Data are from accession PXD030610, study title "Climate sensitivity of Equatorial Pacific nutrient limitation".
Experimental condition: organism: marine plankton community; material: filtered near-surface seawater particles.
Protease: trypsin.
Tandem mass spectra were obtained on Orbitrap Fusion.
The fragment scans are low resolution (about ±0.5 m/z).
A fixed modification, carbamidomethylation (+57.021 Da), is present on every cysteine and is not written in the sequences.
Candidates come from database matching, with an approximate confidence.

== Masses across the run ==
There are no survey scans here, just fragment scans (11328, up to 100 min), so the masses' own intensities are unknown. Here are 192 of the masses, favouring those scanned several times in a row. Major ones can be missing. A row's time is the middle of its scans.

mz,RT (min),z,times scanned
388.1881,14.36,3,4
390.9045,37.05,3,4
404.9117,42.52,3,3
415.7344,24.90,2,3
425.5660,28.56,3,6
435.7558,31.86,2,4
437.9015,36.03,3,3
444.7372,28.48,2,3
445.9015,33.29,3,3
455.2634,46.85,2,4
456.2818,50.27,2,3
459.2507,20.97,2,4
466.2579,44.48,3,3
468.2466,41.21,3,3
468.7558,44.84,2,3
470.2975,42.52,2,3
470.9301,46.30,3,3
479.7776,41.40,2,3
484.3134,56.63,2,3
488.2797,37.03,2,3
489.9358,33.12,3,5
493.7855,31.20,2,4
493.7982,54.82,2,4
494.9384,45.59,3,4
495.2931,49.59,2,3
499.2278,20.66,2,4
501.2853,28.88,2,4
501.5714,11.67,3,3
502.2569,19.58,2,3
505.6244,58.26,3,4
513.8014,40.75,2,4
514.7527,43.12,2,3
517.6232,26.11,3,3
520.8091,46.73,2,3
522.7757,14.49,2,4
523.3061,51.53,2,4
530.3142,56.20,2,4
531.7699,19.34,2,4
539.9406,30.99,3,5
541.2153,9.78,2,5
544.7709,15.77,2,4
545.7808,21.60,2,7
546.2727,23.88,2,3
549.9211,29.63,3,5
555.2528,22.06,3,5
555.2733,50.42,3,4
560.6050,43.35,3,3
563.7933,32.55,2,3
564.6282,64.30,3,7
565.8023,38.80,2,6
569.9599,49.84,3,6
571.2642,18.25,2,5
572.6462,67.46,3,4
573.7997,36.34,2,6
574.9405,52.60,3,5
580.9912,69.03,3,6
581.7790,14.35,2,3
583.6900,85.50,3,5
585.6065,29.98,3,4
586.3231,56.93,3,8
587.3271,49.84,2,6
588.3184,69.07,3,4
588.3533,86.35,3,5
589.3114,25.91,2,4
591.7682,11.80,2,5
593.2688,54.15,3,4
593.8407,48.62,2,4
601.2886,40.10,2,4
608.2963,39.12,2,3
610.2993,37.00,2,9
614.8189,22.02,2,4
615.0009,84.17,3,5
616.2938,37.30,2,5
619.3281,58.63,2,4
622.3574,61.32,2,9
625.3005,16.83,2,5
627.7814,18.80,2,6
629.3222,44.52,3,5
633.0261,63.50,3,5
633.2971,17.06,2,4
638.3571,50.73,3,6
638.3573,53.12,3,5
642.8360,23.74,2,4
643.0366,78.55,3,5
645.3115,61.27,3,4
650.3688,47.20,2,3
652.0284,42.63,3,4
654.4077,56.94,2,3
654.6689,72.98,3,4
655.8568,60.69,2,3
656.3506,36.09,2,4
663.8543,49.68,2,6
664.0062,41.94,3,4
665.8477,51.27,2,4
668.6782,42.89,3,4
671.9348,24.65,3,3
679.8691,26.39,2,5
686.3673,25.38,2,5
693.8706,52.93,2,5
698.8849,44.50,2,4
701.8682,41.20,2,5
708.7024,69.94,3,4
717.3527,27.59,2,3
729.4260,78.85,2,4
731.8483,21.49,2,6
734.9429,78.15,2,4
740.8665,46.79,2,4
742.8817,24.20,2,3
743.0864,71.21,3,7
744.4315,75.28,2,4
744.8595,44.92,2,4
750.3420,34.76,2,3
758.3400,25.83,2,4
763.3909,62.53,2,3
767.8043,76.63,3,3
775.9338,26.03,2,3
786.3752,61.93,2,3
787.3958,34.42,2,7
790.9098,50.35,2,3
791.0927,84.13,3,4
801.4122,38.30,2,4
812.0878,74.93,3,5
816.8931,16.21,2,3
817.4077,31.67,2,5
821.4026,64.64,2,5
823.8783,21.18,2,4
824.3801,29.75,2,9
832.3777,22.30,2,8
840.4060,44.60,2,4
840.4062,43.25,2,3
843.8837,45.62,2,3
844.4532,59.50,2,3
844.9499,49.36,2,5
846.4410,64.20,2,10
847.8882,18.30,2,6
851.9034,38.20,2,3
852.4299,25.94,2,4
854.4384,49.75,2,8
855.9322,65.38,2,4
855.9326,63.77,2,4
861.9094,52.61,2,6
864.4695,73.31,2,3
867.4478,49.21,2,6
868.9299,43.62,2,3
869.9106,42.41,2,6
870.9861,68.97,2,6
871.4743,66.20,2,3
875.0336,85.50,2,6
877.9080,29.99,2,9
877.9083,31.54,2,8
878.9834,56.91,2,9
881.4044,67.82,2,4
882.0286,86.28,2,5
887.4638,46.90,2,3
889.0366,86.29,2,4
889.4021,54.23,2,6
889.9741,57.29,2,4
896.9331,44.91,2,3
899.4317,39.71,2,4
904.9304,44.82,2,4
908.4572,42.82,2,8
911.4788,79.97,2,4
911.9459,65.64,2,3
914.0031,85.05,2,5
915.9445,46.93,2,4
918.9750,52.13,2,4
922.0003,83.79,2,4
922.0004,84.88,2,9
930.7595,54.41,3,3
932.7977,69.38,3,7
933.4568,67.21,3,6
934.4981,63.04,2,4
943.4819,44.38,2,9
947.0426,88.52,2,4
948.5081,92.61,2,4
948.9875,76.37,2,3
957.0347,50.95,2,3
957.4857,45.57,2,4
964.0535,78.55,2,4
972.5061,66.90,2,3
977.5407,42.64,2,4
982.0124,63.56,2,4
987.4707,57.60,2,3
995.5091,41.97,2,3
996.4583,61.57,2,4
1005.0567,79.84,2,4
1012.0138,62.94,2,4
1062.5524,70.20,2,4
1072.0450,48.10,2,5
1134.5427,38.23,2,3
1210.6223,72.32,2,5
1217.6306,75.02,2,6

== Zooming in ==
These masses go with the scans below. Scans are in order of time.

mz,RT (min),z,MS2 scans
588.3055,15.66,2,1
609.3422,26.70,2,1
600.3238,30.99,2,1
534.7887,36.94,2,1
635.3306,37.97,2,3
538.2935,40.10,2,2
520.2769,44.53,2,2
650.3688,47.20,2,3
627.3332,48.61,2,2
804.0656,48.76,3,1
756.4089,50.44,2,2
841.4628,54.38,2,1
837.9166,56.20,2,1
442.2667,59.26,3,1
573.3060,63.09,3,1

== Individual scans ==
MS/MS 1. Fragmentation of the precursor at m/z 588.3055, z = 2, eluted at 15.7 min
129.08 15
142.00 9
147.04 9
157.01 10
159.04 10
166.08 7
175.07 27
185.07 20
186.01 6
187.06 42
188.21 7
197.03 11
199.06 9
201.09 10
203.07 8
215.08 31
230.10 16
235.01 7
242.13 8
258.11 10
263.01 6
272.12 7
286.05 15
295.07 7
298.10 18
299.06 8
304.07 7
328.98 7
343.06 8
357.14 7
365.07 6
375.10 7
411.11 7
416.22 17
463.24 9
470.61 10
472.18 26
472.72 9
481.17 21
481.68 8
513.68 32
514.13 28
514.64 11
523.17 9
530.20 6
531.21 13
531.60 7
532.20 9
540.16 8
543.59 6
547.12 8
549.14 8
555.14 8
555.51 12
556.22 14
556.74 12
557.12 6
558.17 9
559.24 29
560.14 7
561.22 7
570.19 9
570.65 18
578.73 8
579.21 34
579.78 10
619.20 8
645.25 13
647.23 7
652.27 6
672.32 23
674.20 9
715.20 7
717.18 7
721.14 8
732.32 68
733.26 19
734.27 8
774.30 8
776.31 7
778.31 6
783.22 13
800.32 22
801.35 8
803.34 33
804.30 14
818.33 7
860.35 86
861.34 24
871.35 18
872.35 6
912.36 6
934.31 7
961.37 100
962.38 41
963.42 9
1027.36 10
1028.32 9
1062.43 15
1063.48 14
Ranking:
1. ITTGASNDLQR (99%)
Peak assignments:
mz,ion
961.37,y(9)
860.35,y(8)
732.32,y(6)
187.06,a(2)
962.38,y(9) iso1
579.21,prec-H2O++
803.34,y(7)
215.08,b(2)
175.07,y(1)
861.34,y(8) iso1
481.17,y(9)++
733.26,y(6) iso1
298.10,b(3)-H2O
416.22,y(3)
1062.43,y(10)
286.05,y(2)-NH3
804.30,y(7) iso1
645.25,y(5) or b(7)
531.21,y(4) or b(6)
197.03,b(2)-H2O
157.01,y(1)-H2O
715.20,y(6)-NH3

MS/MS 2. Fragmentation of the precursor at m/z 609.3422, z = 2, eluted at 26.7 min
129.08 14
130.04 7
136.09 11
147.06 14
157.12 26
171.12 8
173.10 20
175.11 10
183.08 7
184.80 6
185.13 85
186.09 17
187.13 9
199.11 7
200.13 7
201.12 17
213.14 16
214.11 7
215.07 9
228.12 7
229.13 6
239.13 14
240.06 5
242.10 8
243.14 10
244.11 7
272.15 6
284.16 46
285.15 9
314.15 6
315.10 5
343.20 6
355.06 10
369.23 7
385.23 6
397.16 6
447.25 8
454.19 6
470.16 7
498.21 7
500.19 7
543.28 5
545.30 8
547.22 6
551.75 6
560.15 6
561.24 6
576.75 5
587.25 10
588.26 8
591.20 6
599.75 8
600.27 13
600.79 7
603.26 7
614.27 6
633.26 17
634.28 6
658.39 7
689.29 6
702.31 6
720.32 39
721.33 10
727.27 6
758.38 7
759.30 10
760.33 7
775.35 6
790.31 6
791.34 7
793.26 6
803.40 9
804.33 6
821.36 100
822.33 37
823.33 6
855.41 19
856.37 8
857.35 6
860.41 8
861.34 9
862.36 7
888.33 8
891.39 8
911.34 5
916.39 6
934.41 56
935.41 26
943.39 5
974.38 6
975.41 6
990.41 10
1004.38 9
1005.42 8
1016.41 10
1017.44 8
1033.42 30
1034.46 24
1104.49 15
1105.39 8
Ranking:
1. IAVITSGENVSK (99%)
Peak assignments:
mz,ion
821.36,y(8)
185.13,b(2)
934.41,y(9)
284.16,b(3)
720.32,y(7)
822.33,y(8) iso1
1033.42,y(10)
935.41,y(9) iso1
157.12,a(2)
1034.46,y(10) iso1
633.26,y(6)
1104.49,y(11)
129.08,y(1)-H2O
147.06,y(1)
600.27,prec-H2O++
721.33,y(7) iso1
447.25,y(4)
1105.39,y(11) iso1
498.21,b(5)
369.23,a(4)
634.28,y(6) iso1
702.31,y(7)-H2O
916.39,y(9)-H2O
397.16,b(4)

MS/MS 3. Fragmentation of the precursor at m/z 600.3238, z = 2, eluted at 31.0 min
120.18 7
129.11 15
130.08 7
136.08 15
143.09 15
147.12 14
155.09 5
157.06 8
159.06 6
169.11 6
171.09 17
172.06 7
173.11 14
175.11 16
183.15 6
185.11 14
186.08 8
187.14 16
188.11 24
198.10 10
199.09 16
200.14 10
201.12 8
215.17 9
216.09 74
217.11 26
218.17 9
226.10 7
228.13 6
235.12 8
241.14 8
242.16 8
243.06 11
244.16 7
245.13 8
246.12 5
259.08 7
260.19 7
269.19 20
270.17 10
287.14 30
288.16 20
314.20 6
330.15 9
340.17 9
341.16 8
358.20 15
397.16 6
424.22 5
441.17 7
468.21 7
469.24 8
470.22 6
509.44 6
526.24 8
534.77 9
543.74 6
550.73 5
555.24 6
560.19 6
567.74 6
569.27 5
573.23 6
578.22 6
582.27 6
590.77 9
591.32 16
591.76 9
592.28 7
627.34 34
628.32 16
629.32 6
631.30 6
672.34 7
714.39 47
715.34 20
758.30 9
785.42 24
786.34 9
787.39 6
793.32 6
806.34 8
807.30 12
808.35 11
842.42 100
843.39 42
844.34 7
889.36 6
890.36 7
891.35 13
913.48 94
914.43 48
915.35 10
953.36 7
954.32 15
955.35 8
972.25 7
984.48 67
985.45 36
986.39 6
Ranking:
1. NTAAGASPIELR (99%)
Peak assignments:
mz,ion
842.42,y(8)
913.48,y(9)
216.09,b(2)
984.48,y(10)
914.43,y(9) iso1
714.39,y(6)
843.39,y(8) iso1
985.45,y(10) iso1
627.34,y(5)
287.14,b(3)
785.42,y(7)
188.11,a(2)
269.19,b(3)-H2O
715.34,y(6) iso1
288.16,y(2)
628.32,y(5) iso1
175.11,y(1)
591.32,prec-H2O++
199.09,b(2)-NH3
358.20,b(4)
198.10,b(2)-H2O
786.34,y(7) iso1
330.15,a(4)
340.17,b(4)-H2O
157.06,y(1)-H2O
469.24,b(6)-NH3
468.21,b(6)-H2O
259.08,a(3)
573.23,b(7)
397.16,b(5)-H2O
555.24,b(7)-H2O

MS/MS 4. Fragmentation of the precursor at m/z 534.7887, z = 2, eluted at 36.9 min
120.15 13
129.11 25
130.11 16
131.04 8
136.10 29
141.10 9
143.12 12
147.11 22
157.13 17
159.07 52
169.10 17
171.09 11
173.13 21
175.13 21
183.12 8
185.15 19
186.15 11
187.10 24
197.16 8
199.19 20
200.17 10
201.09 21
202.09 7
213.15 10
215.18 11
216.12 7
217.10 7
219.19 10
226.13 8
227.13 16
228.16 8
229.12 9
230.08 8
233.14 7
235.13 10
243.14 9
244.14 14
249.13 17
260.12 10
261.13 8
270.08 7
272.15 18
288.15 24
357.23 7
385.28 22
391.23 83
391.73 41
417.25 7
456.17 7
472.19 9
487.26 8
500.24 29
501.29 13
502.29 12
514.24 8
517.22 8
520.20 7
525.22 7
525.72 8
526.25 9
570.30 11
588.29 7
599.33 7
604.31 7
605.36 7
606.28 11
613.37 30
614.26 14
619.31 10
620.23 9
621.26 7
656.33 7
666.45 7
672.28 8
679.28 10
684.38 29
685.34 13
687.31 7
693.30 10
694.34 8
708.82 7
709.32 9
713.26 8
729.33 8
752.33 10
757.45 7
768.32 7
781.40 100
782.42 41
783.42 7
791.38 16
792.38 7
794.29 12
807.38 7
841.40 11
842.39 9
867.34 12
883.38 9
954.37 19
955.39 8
Ranking:
1. TGEPALDLPR (99%)
Peak assignments:
mz,ion
781.40,y(7)
391.23,y(7)++
159.07,b(2)
782.42,y(7) iso1
613.37,y(5)
500.24,y(4)
684.38,y(6)
288.15,b(3)
385.28,y(3)
175.13,y(1)
272.15,y(2)
157.13,y(1)-H2O
614.26,y(5) iso1
685.34,y(6) iso1
501.29,y(4) iso1
260.12,a(3)
141.10,b(2)-H2O
525.72,prec-H2O++
270.08,b(3)-H2O
656.33,a(7)
456.17,b(5)
357.23,a(4)

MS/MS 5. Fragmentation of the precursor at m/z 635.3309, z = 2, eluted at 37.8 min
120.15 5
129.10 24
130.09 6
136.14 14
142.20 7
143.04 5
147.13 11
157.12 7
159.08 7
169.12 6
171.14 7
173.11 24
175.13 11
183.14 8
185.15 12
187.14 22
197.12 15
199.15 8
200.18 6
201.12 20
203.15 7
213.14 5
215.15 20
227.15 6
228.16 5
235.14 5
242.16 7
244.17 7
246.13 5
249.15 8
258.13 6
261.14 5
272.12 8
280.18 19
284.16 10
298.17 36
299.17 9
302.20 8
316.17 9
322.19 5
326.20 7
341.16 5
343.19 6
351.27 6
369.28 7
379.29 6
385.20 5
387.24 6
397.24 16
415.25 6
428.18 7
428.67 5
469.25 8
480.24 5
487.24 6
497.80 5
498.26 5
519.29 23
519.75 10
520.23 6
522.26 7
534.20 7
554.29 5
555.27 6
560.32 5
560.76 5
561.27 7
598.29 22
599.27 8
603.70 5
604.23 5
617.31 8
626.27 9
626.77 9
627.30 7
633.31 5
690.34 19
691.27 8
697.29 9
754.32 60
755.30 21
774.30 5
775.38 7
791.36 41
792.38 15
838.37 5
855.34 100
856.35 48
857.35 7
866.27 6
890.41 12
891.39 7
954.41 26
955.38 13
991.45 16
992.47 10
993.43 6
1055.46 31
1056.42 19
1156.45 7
Ranking:
1. LTTVTGVEM(ox)FR (99%)
Peak assignments:
mz,ion
855.34,y(7)
754.32,y(6)
856.35,y(7) iso1
298.17,b(3)-H2O
1055.46,y(9)
954.41,y(8)
519.29,y(9)-H2O++
598.29,y(4)
187.14,a(2)
755.30,y(6) iso1
215.15,b(2)
1056.42,y(9) iso1
397.24,b(4)-H2O
197.12,b(2)-H2O
955.38,y(8) iso1
175.13,y(1)
316.17,b(3)
697.29,y(5)
626.27,prec-H2O++
599.27,y(4) iso1
469.25,y(3)
428.18,y(7)++
1156.45,y(10)
157.12,y(1)-H2O
387.24,a(4)
555.27,b(6)-H2O
415.25,b(4)
120.15,immonium F
322.19,y(2)
498.26,b(5)-H2O
838.37,y(7)-NH3

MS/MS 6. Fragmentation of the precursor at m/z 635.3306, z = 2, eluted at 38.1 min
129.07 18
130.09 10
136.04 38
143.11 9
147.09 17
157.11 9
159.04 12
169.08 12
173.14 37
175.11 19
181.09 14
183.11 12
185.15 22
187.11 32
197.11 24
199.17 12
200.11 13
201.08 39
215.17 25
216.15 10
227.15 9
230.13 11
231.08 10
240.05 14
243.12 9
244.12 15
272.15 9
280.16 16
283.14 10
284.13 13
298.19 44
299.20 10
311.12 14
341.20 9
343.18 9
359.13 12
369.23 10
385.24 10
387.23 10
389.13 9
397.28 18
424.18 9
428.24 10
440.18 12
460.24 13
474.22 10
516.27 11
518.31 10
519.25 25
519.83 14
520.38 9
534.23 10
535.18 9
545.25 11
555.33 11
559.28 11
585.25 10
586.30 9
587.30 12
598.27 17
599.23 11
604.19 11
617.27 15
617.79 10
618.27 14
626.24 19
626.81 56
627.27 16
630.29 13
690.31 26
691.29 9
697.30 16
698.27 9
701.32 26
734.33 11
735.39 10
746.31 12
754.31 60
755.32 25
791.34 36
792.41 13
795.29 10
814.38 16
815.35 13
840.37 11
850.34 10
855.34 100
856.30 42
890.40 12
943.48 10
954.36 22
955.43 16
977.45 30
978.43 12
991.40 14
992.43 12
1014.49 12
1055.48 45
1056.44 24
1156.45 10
Same precursor as scan 5 and at about the same time. The peaks in common include scan 5's y(1), y(4), y(5), y(6), y(7), y(8), y(9) and y(10).
Ranking:
1. LTTVTGVEM(ox)FR (99%)
Peak assignments:
mz,ion
855.34,y(7)
754.31,y(6)
1055.48,y(9)
298.19,b(3)-H2O
856.30,y(7) iso1
187.11,a(2)
755.32,y(6) iso1
215.17,b(2)
1056.44,y(9) iso1
197.11,b(2)-H2O
954.36,y(8)
175.11,y(1)
626.24,prec-H2O++
397.28,b(4)-H2O
598.27,y(4)
955.43,y(8) iso1
697.30,y(5)
516.27,b(5)
1156.45,y(10)
387.23,a(4)
698.27,y(5) iso1
157.11,y(1)-H2O

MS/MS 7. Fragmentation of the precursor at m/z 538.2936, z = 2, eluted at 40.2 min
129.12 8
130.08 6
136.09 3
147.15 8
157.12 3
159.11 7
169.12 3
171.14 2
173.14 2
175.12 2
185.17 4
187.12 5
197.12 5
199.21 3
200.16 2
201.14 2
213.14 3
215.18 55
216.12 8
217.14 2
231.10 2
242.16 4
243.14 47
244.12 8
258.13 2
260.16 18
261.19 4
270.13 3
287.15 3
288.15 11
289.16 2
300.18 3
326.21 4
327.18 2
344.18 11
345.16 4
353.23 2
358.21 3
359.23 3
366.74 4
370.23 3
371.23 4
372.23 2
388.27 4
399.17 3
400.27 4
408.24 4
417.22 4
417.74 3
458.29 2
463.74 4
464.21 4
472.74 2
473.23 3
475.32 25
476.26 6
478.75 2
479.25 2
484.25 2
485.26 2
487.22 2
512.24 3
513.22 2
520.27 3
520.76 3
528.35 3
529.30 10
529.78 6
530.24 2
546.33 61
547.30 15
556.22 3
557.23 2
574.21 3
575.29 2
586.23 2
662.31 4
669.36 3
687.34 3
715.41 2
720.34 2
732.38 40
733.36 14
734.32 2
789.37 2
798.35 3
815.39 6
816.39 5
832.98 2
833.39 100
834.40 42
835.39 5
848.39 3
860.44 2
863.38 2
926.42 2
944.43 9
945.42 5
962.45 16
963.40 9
Ranking:
1. LETWASQLK (99%)
Peak assignments:
mz,ion
833.39,y(7)
546.33,y(5)
215.18,a(2)
243.14,b(2)
834.40,y(7) iso1
732.38,y(6)
475.32,y(4)
260.16,y(2)
962.45,y(8)
547.30,y(5) iso1
733.36,y(6) iso1
344.18,b(3)
944.43,y(8)-H2O
963.40,y(8) iso1
147.15,y(1)
129.12,y(1)-H2O
159.11,immonium W
476.26,y(4) iso1
815.39,y(7)-H2O
326.21,b(3)-H2O
371.23,y(3)-NH3
242.16,y(2)-H2O
388.27,y(3)
370.23,y(3)-H2O
512.24,b(4)-H2O
528.35,y(5)-H2O
798.35,b(7)-H2O
458.29,y(4)-NH3
715.41,y(6)-NH3
530.24,b(4)

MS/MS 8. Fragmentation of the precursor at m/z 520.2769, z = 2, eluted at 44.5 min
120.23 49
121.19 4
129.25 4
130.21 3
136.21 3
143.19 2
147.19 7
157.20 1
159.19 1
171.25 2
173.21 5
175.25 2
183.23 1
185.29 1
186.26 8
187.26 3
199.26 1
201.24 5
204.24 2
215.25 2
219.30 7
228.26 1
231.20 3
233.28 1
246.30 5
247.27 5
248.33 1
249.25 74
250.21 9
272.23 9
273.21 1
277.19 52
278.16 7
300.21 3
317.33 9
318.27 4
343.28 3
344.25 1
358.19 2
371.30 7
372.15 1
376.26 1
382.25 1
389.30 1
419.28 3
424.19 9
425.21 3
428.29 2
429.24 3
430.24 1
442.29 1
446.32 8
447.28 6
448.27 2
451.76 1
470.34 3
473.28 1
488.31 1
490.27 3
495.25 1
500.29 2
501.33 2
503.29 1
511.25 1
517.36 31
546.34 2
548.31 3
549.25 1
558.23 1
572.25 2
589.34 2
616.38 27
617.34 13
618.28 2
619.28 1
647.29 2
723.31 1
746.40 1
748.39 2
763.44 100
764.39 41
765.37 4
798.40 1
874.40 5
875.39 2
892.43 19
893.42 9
Ranking:
1. FEFVAEAVK (99%)
Peak assignments:
mz,ion
763.44,y(7)
249.25,a(2)
277.19,b(2)
764.39,y(7) iso1
517.36,y(5)
616.38,y(6)
892.43,y(8)
617.34,y(6) iso1
317.33,y(3)
424.19,b(3)
446.32,y(4)
147.19,y(1)
246.30,y(2)
129.25,y(1)-H2O
429.24,y(4)-NH3
425.21,b(3) iso1

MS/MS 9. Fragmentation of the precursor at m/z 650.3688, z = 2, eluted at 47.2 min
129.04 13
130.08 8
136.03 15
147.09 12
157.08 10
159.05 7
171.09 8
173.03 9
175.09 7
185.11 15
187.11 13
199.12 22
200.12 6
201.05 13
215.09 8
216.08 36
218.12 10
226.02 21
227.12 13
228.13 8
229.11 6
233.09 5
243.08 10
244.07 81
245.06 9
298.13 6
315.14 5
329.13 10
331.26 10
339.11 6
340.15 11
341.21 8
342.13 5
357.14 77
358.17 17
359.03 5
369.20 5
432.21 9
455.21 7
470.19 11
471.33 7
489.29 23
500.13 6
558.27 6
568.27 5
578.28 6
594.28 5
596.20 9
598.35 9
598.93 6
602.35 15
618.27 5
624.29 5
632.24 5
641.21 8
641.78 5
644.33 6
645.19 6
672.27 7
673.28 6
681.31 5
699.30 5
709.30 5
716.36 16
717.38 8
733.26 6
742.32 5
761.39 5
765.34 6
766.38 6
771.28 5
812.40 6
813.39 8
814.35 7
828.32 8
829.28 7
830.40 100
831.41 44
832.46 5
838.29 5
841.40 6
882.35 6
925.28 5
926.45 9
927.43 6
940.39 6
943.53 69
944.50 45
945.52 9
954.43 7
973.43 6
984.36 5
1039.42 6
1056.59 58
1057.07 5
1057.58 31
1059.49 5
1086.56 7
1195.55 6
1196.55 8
Ranking:
1. NELINNLGTIAK (90%)
Peak assignments:
mz,ion
830.40,y(8)
244.07,b(2)
357.14,b(3)
943.53,y(9)
1056.59,y(10)
944.50,y(9) iso1
831.41,y(8) iso1
216.08,a(2)
489.29,y(5)
226.02,b(2)-H2O
358.17,b(3) iso1
716.36,y(7)
602.35,y(6)
129.04,y(1)-H2O
201.05,y(2)-NH3
147.09,y(1)
340.15,b(3)-NH3
470.19,b(4)
329.13,a(3)
218.12,y(2)
331.26,y(3)
432.21,y(4)
926.45,y(9)-NH3
813.39,y(8)-NH3
717.38,y(7) iso1
812.40,y(8)-H2O
927.43,y(9)-NH3 iso1
339.11,b(3)-H2O
681.31,b(6)-NH3

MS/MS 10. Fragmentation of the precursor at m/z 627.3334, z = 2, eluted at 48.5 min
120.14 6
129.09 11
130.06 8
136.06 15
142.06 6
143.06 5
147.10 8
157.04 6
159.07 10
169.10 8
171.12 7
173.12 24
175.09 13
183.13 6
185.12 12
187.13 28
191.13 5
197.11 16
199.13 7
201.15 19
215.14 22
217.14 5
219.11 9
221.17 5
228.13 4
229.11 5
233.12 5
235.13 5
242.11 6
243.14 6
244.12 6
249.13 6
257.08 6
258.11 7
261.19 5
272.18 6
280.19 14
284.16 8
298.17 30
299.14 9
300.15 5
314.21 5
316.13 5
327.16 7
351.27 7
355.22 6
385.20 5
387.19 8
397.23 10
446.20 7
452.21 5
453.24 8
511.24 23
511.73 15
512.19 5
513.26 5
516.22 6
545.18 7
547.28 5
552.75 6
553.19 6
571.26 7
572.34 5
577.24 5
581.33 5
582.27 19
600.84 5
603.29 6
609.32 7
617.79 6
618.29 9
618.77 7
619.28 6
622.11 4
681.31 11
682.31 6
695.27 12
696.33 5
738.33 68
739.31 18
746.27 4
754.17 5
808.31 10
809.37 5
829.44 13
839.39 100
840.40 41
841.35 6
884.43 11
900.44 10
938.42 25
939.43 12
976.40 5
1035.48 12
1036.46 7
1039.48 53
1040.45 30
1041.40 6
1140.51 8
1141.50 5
Compared with scan 6, this peptide measures about 15.99 Da lighter. Recurring here: that scan's b(2), b(5) and y(1). Moved by the same mass: scan 6's y(4) to 582.27, y(5) to 681.31, y(6) to 738.33, y(7) to 839.39, y(8) to 938.42.
Ranking:
1. LTTVTGVEMFR (99%)
Peak assignments:
mz,ion
839.39,y(7)
738.33,y(6)
1039.48,y(9)
840.40,y(7) iso1
298.17,b(3)-H2O
1040.45,y(9) iso1
187.13,a(2)
938.42,y(8)
511.24,y(9)-H2O++
215.14,b(2)
582.27,y(4)
739.31,y(6) iso1
197.11,b(2)-H2O
175.09,y(1)
939.43,y(8) iso1
681.31,y(5)
397.23,b(4)-H2O
618.29,prec-H2O++
1140.51,y(10)
453.24,y(3)
387.19,a(4)
120.14,immonium F
682.31,y(5) iso1
516.22,b(5)
157.04,y(1)-H2O
316.13,b(3)
1141.50,y(10) iso1

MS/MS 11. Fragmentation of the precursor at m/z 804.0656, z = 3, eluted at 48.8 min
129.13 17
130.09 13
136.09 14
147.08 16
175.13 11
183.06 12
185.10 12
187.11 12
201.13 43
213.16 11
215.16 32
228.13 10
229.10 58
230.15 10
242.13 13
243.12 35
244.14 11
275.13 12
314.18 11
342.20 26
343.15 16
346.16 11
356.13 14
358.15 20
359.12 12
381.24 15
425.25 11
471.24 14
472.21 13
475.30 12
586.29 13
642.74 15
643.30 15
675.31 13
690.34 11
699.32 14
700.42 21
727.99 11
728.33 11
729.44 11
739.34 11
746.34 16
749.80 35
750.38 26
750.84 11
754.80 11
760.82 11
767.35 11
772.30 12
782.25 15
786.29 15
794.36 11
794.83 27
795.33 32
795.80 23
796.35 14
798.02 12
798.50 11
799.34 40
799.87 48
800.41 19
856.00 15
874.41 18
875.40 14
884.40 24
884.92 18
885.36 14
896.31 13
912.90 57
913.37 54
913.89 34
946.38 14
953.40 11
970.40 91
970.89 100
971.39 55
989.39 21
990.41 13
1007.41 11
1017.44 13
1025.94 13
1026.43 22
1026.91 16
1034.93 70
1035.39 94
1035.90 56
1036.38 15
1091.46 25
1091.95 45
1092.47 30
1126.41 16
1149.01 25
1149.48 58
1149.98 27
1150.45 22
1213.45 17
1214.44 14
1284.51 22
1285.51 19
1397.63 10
Ranking:
1. IDIEDGGIVTIASHDGAAAEEAQK (99%)
Peak assignments:
mz,ion
970.89,y(20)++
1035.39,y(21)++
229.10,b(2)
1149.48,y(23)++
912.90,y(19)++
799.87,y(16)++
1091.95,y(22)++
201.13,a(2)
749.80,y(15)++
795.33,b(8)-H2O
342.20,b(3)
884.40,y(18)++ or a(9)
1284.51,y(13) or b(13)
989.39,y(10)
700.42,b(7)
874.41,y(9)
1213.45,y(12)
147.08,y(1)
1126.41,y(11) or b(11)
746.34,y(7)
642.74,y(13)++ or b(13)++
856.00,y(17)++
699.32,y(14)++
1214.44,y(12) iso1
471.24,b(4)
586.29,b(5)
675.31,y(6)
990.41,y(10) iso1
475.30,y(4)
275.13,y(2)
346.16,y(3)
314.18,a(3)
728.33,y(7)-H2O or y(22)+++
1397.63,y(14)

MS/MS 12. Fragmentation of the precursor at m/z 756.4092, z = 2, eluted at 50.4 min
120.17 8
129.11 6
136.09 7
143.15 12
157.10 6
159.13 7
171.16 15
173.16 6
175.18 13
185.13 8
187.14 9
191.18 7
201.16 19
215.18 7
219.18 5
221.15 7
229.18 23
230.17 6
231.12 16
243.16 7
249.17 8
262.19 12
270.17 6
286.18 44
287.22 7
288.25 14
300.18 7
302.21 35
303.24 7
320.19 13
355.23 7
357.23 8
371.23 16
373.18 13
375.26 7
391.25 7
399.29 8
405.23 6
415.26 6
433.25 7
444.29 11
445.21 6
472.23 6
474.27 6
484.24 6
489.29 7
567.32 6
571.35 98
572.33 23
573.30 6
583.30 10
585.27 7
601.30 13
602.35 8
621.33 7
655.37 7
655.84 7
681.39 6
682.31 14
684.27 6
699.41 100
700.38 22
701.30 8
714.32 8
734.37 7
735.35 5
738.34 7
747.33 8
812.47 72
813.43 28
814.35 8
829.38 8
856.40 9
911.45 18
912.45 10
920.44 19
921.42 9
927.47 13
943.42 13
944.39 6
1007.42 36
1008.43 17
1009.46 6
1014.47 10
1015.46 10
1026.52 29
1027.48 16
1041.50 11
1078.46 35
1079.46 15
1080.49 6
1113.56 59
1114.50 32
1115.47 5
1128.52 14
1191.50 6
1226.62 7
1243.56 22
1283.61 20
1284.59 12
Ranking:
1. VEGLSDVLQPGEIR (99%)
Peak assignments:
mz,ion
699.41,y(6)
571.35,y(5)
812.47,y(7)
1113.56,y(10)
286.18,b(3)
1114.50,y(10) iso1
1026.52,y(9)
229.18,b(2)
572.33,y(5) iso1
700.38,b(7)
1283.61,y(12)
201.16,a(2)
911.45,y(8)
371.23,a(4)
1027.48,y(9) iso1
682.31,b(7)-H2O
288.25,y(2)
175.18,y(1)
601.30,b(6)
1284.59,y(12) iso1
912.45,y(8) iso1
583.30,b(6)-H2O
747.33,prec-H2O++
701.30,b(7) iso1
1226.62,y(11)
681.39,y(6)-H2O
270.17,y(2)-H2O
474.27,y(4)
157.10,y(1)-H2O

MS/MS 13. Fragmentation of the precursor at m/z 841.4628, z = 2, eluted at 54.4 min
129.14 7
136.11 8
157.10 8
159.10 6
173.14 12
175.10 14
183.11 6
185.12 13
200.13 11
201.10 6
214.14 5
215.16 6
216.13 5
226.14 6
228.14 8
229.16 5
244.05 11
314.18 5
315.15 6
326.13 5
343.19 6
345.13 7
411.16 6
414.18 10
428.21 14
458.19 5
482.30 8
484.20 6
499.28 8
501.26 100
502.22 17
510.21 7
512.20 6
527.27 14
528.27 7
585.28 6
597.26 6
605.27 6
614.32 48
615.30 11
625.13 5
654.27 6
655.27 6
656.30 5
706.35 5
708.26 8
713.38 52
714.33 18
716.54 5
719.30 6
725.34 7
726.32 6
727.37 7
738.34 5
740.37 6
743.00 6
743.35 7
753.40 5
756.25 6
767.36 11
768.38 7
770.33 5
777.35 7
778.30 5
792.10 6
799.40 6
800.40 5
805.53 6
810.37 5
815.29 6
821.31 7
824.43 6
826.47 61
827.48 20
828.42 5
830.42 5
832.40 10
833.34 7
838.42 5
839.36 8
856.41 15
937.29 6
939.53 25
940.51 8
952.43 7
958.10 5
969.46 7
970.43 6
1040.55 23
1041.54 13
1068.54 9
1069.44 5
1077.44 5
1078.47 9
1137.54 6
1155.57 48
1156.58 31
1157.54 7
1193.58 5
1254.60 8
Ranking:
1. LAENVDTLIVIPNDR (99%)
Peak assignments:
mz,ion
501.26,y(4)
826.47,y(7)
713.38,y(6)
614.32,y(5)
1155.57,y(10)
1156.58,y(10) iso1
939.53,y(8)
1040.55,y(9)
827.48,y(7) iso1
714.33,y(6) iso1
502.22,y(4) iso1
856.41,b(8)
428.21,b(4)
175.10,y(1)
527.27,b(5)
1041.54,y(9) iso1
185.12,b(2)
615.30,y(5) iso1
832.40,prec-H2O++
1068.54,b(10)
1254.60,y(11)
499.28,a(5)
940.51,y(8) iso1
839.36,b(8)-NH3
969.46,b(9)
510.21,b(5)-NH3
725.34,b(7)-H2O
743.35,b(7)
952.43,b(9)-NH3
597.26,y(5)-NH3
1137.54,y(10)-H2O
411.16,b(4)-NH3
484.20,y(4)-NH3
314.18,b(3)
1069.44,b(10) iso1
838.42,b(8)-H2O

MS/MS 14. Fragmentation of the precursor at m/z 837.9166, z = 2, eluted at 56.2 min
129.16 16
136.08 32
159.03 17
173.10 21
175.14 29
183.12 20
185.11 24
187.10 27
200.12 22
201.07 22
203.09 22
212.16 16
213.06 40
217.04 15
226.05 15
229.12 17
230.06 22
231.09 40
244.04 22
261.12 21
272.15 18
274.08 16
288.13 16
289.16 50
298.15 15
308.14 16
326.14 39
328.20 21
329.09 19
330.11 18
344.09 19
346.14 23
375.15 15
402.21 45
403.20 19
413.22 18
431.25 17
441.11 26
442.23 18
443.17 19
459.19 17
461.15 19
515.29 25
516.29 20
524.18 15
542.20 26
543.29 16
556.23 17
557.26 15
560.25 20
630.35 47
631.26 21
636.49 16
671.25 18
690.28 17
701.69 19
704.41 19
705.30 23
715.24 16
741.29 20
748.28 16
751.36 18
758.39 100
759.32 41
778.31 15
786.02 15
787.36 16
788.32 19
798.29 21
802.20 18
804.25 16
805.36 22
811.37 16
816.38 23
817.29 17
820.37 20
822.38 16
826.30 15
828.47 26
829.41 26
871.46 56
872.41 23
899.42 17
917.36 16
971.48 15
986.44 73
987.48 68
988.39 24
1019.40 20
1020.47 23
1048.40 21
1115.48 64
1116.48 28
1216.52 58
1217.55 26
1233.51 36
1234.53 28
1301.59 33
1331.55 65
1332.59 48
Ranking:
1. ETIDTEDIQDLLNR (99%)
Peak assignments:
mz,ion
758.39,y(6)
986.44,y(8)
1331.55,y(11)
1115.48,y(9)
1216.52,y(10)
871.46,y(7)
289.16,y(2)
1332.59,y(11) iso1
630.35,y(5)
402.21,y(3)
759.32,y(6) iso1
231.09,b(2)
213.06,b(2)-H2O
326.14,b(3)-H2O
175.14,y(1)
1116.48,y(9) iso1
542.20,b(5)-H2O
441.11,b(4)-H2O
1217.55,y(10) iso1
515.29,y(4)
872.41,y(7) iso1
203.09,a(2)
631.26,y(5) iso1
560.25,b(5)
344.09,b(3)
671.25,b(6)-H2O
272.15,y(2)-NH3
899.42,b(8)-H2O
459.19,b(4)
431.25,a(4)
804.25,b(7)
917.36,b(8)

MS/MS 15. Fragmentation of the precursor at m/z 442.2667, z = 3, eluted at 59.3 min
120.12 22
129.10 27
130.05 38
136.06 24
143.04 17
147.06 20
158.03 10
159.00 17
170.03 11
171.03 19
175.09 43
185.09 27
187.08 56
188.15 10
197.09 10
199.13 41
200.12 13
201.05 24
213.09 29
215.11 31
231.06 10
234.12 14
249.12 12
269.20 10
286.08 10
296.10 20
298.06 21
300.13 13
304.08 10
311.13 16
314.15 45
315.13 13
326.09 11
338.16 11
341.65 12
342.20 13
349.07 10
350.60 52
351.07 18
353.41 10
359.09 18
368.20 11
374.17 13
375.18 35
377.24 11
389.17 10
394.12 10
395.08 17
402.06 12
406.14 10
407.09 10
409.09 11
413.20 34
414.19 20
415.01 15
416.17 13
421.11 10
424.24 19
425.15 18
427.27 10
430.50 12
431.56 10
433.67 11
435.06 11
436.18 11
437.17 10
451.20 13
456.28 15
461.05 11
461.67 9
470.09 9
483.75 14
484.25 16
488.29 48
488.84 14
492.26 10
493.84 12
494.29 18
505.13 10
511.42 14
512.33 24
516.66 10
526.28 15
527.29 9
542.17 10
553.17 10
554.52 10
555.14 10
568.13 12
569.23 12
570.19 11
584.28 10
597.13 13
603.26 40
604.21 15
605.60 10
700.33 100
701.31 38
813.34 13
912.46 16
Ranking:
1. TIVVVLPDLAER (99%)
Peak assignments:
mz,ion
700.33,y(6)
187.08,a(2)
350.60,y(6)++
488.29,y(4)
314.15,b(3)
175.09,y(1)
603.26,y(5)
701.31,y(6) iso1
375.18,y(3)
413.20,b(4)
215.11,b(2)
512.33,b(5)
494.29,b(5)-H2O
912.46,y(8)
604.21,y(5) iso1
511.42,b(10)++
813.34,y(7)
304.08,y(2)
197.09,b(2)-H2O

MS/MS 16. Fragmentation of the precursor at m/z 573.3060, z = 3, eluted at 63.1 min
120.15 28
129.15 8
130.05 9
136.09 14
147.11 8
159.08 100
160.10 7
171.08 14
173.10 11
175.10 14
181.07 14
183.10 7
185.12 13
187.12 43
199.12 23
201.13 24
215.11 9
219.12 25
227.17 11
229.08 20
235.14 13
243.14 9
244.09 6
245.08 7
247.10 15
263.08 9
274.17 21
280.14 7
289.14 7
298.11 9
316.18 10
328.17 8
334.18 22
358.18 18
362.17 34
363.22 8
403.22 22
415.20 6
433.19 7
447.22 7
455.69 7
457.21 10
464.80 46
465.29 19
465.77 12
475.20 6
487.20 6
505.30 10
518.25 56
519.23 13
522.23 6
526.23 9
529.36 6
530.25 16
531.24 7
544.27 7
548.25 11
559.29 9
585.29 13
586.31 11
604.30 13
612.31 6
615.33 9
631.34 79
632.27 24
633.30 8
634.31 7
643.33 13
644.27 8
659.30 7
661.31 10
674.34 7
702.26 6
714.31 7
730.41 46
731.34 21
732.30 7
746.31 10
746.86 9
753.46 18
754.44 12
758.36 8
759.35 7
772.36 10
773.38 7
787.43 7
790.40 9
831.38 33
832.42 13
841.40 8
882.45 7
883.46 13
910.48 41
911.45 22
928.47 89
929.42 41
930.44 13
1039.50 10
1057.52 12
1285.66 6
Ranking:
1. AVYVDLEPTVIDEVR (99%)
Peak assignments:
mz,ion
928.47,y(8)
631.34,y(5)
518.25,y(4)
464.80,y(8)++
730.41,y(6)
929.42,y(8) iso1
831.38,y(7)
632.27,y(5) iso1
334.18,b(3)
403.22,y(3)
731.34,y(6) iso1
274.17,y(2)
530.25,b(5)-H2O
175.10,y(1)
136.09,immonium Y
171.08,b(2)
832.42,y(7) iso1
643.33,y(11)++ or b(6)-H2O
519.23,y(4) iso1
1057.52,y(9)
548.25,b(5)
1039.50,y(9)-H2O
316.18,b(3)-H2O or y(5)++
772.36,b(14)++ or b(7)-H2O
661.31,b(6)
790.40,b(7)
531.24,b(5)-H2O iso1
433.19,b(4)
544.27,b(10)++
415.20,b(4)-H2O
529.36,y(9)++
1285.66,y(11)

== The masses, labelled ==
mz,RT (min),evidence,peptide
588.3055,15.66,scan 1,ITTGASNDLQR
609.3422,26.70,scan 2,IAVITSGENVSK
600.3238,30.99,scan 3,NTAAGASPIELR
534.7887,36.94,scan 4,TGEPALDLPR
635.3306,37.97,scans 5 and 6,LTTVTGVEM(ox)FR
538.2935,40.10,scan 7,LETWASQLK
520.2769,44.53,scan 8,FEFVAEAVK
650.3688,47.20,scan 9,NELINNLGTIAK
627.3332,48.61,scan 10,LTTVTGVEMFR
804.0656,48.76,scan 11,IDIEDGGIVTIASHDGAAAEEAQK
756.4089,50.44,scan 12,VEGLSDVLQPGEIR
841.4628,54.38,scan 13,LAENVDTLIVIPNDR
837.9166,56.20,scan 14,ETIDTEDIQDLLNR
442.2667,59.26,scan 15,TIVVVLPDLAER
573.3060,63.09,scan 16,AVYVDLEPTVIDEVR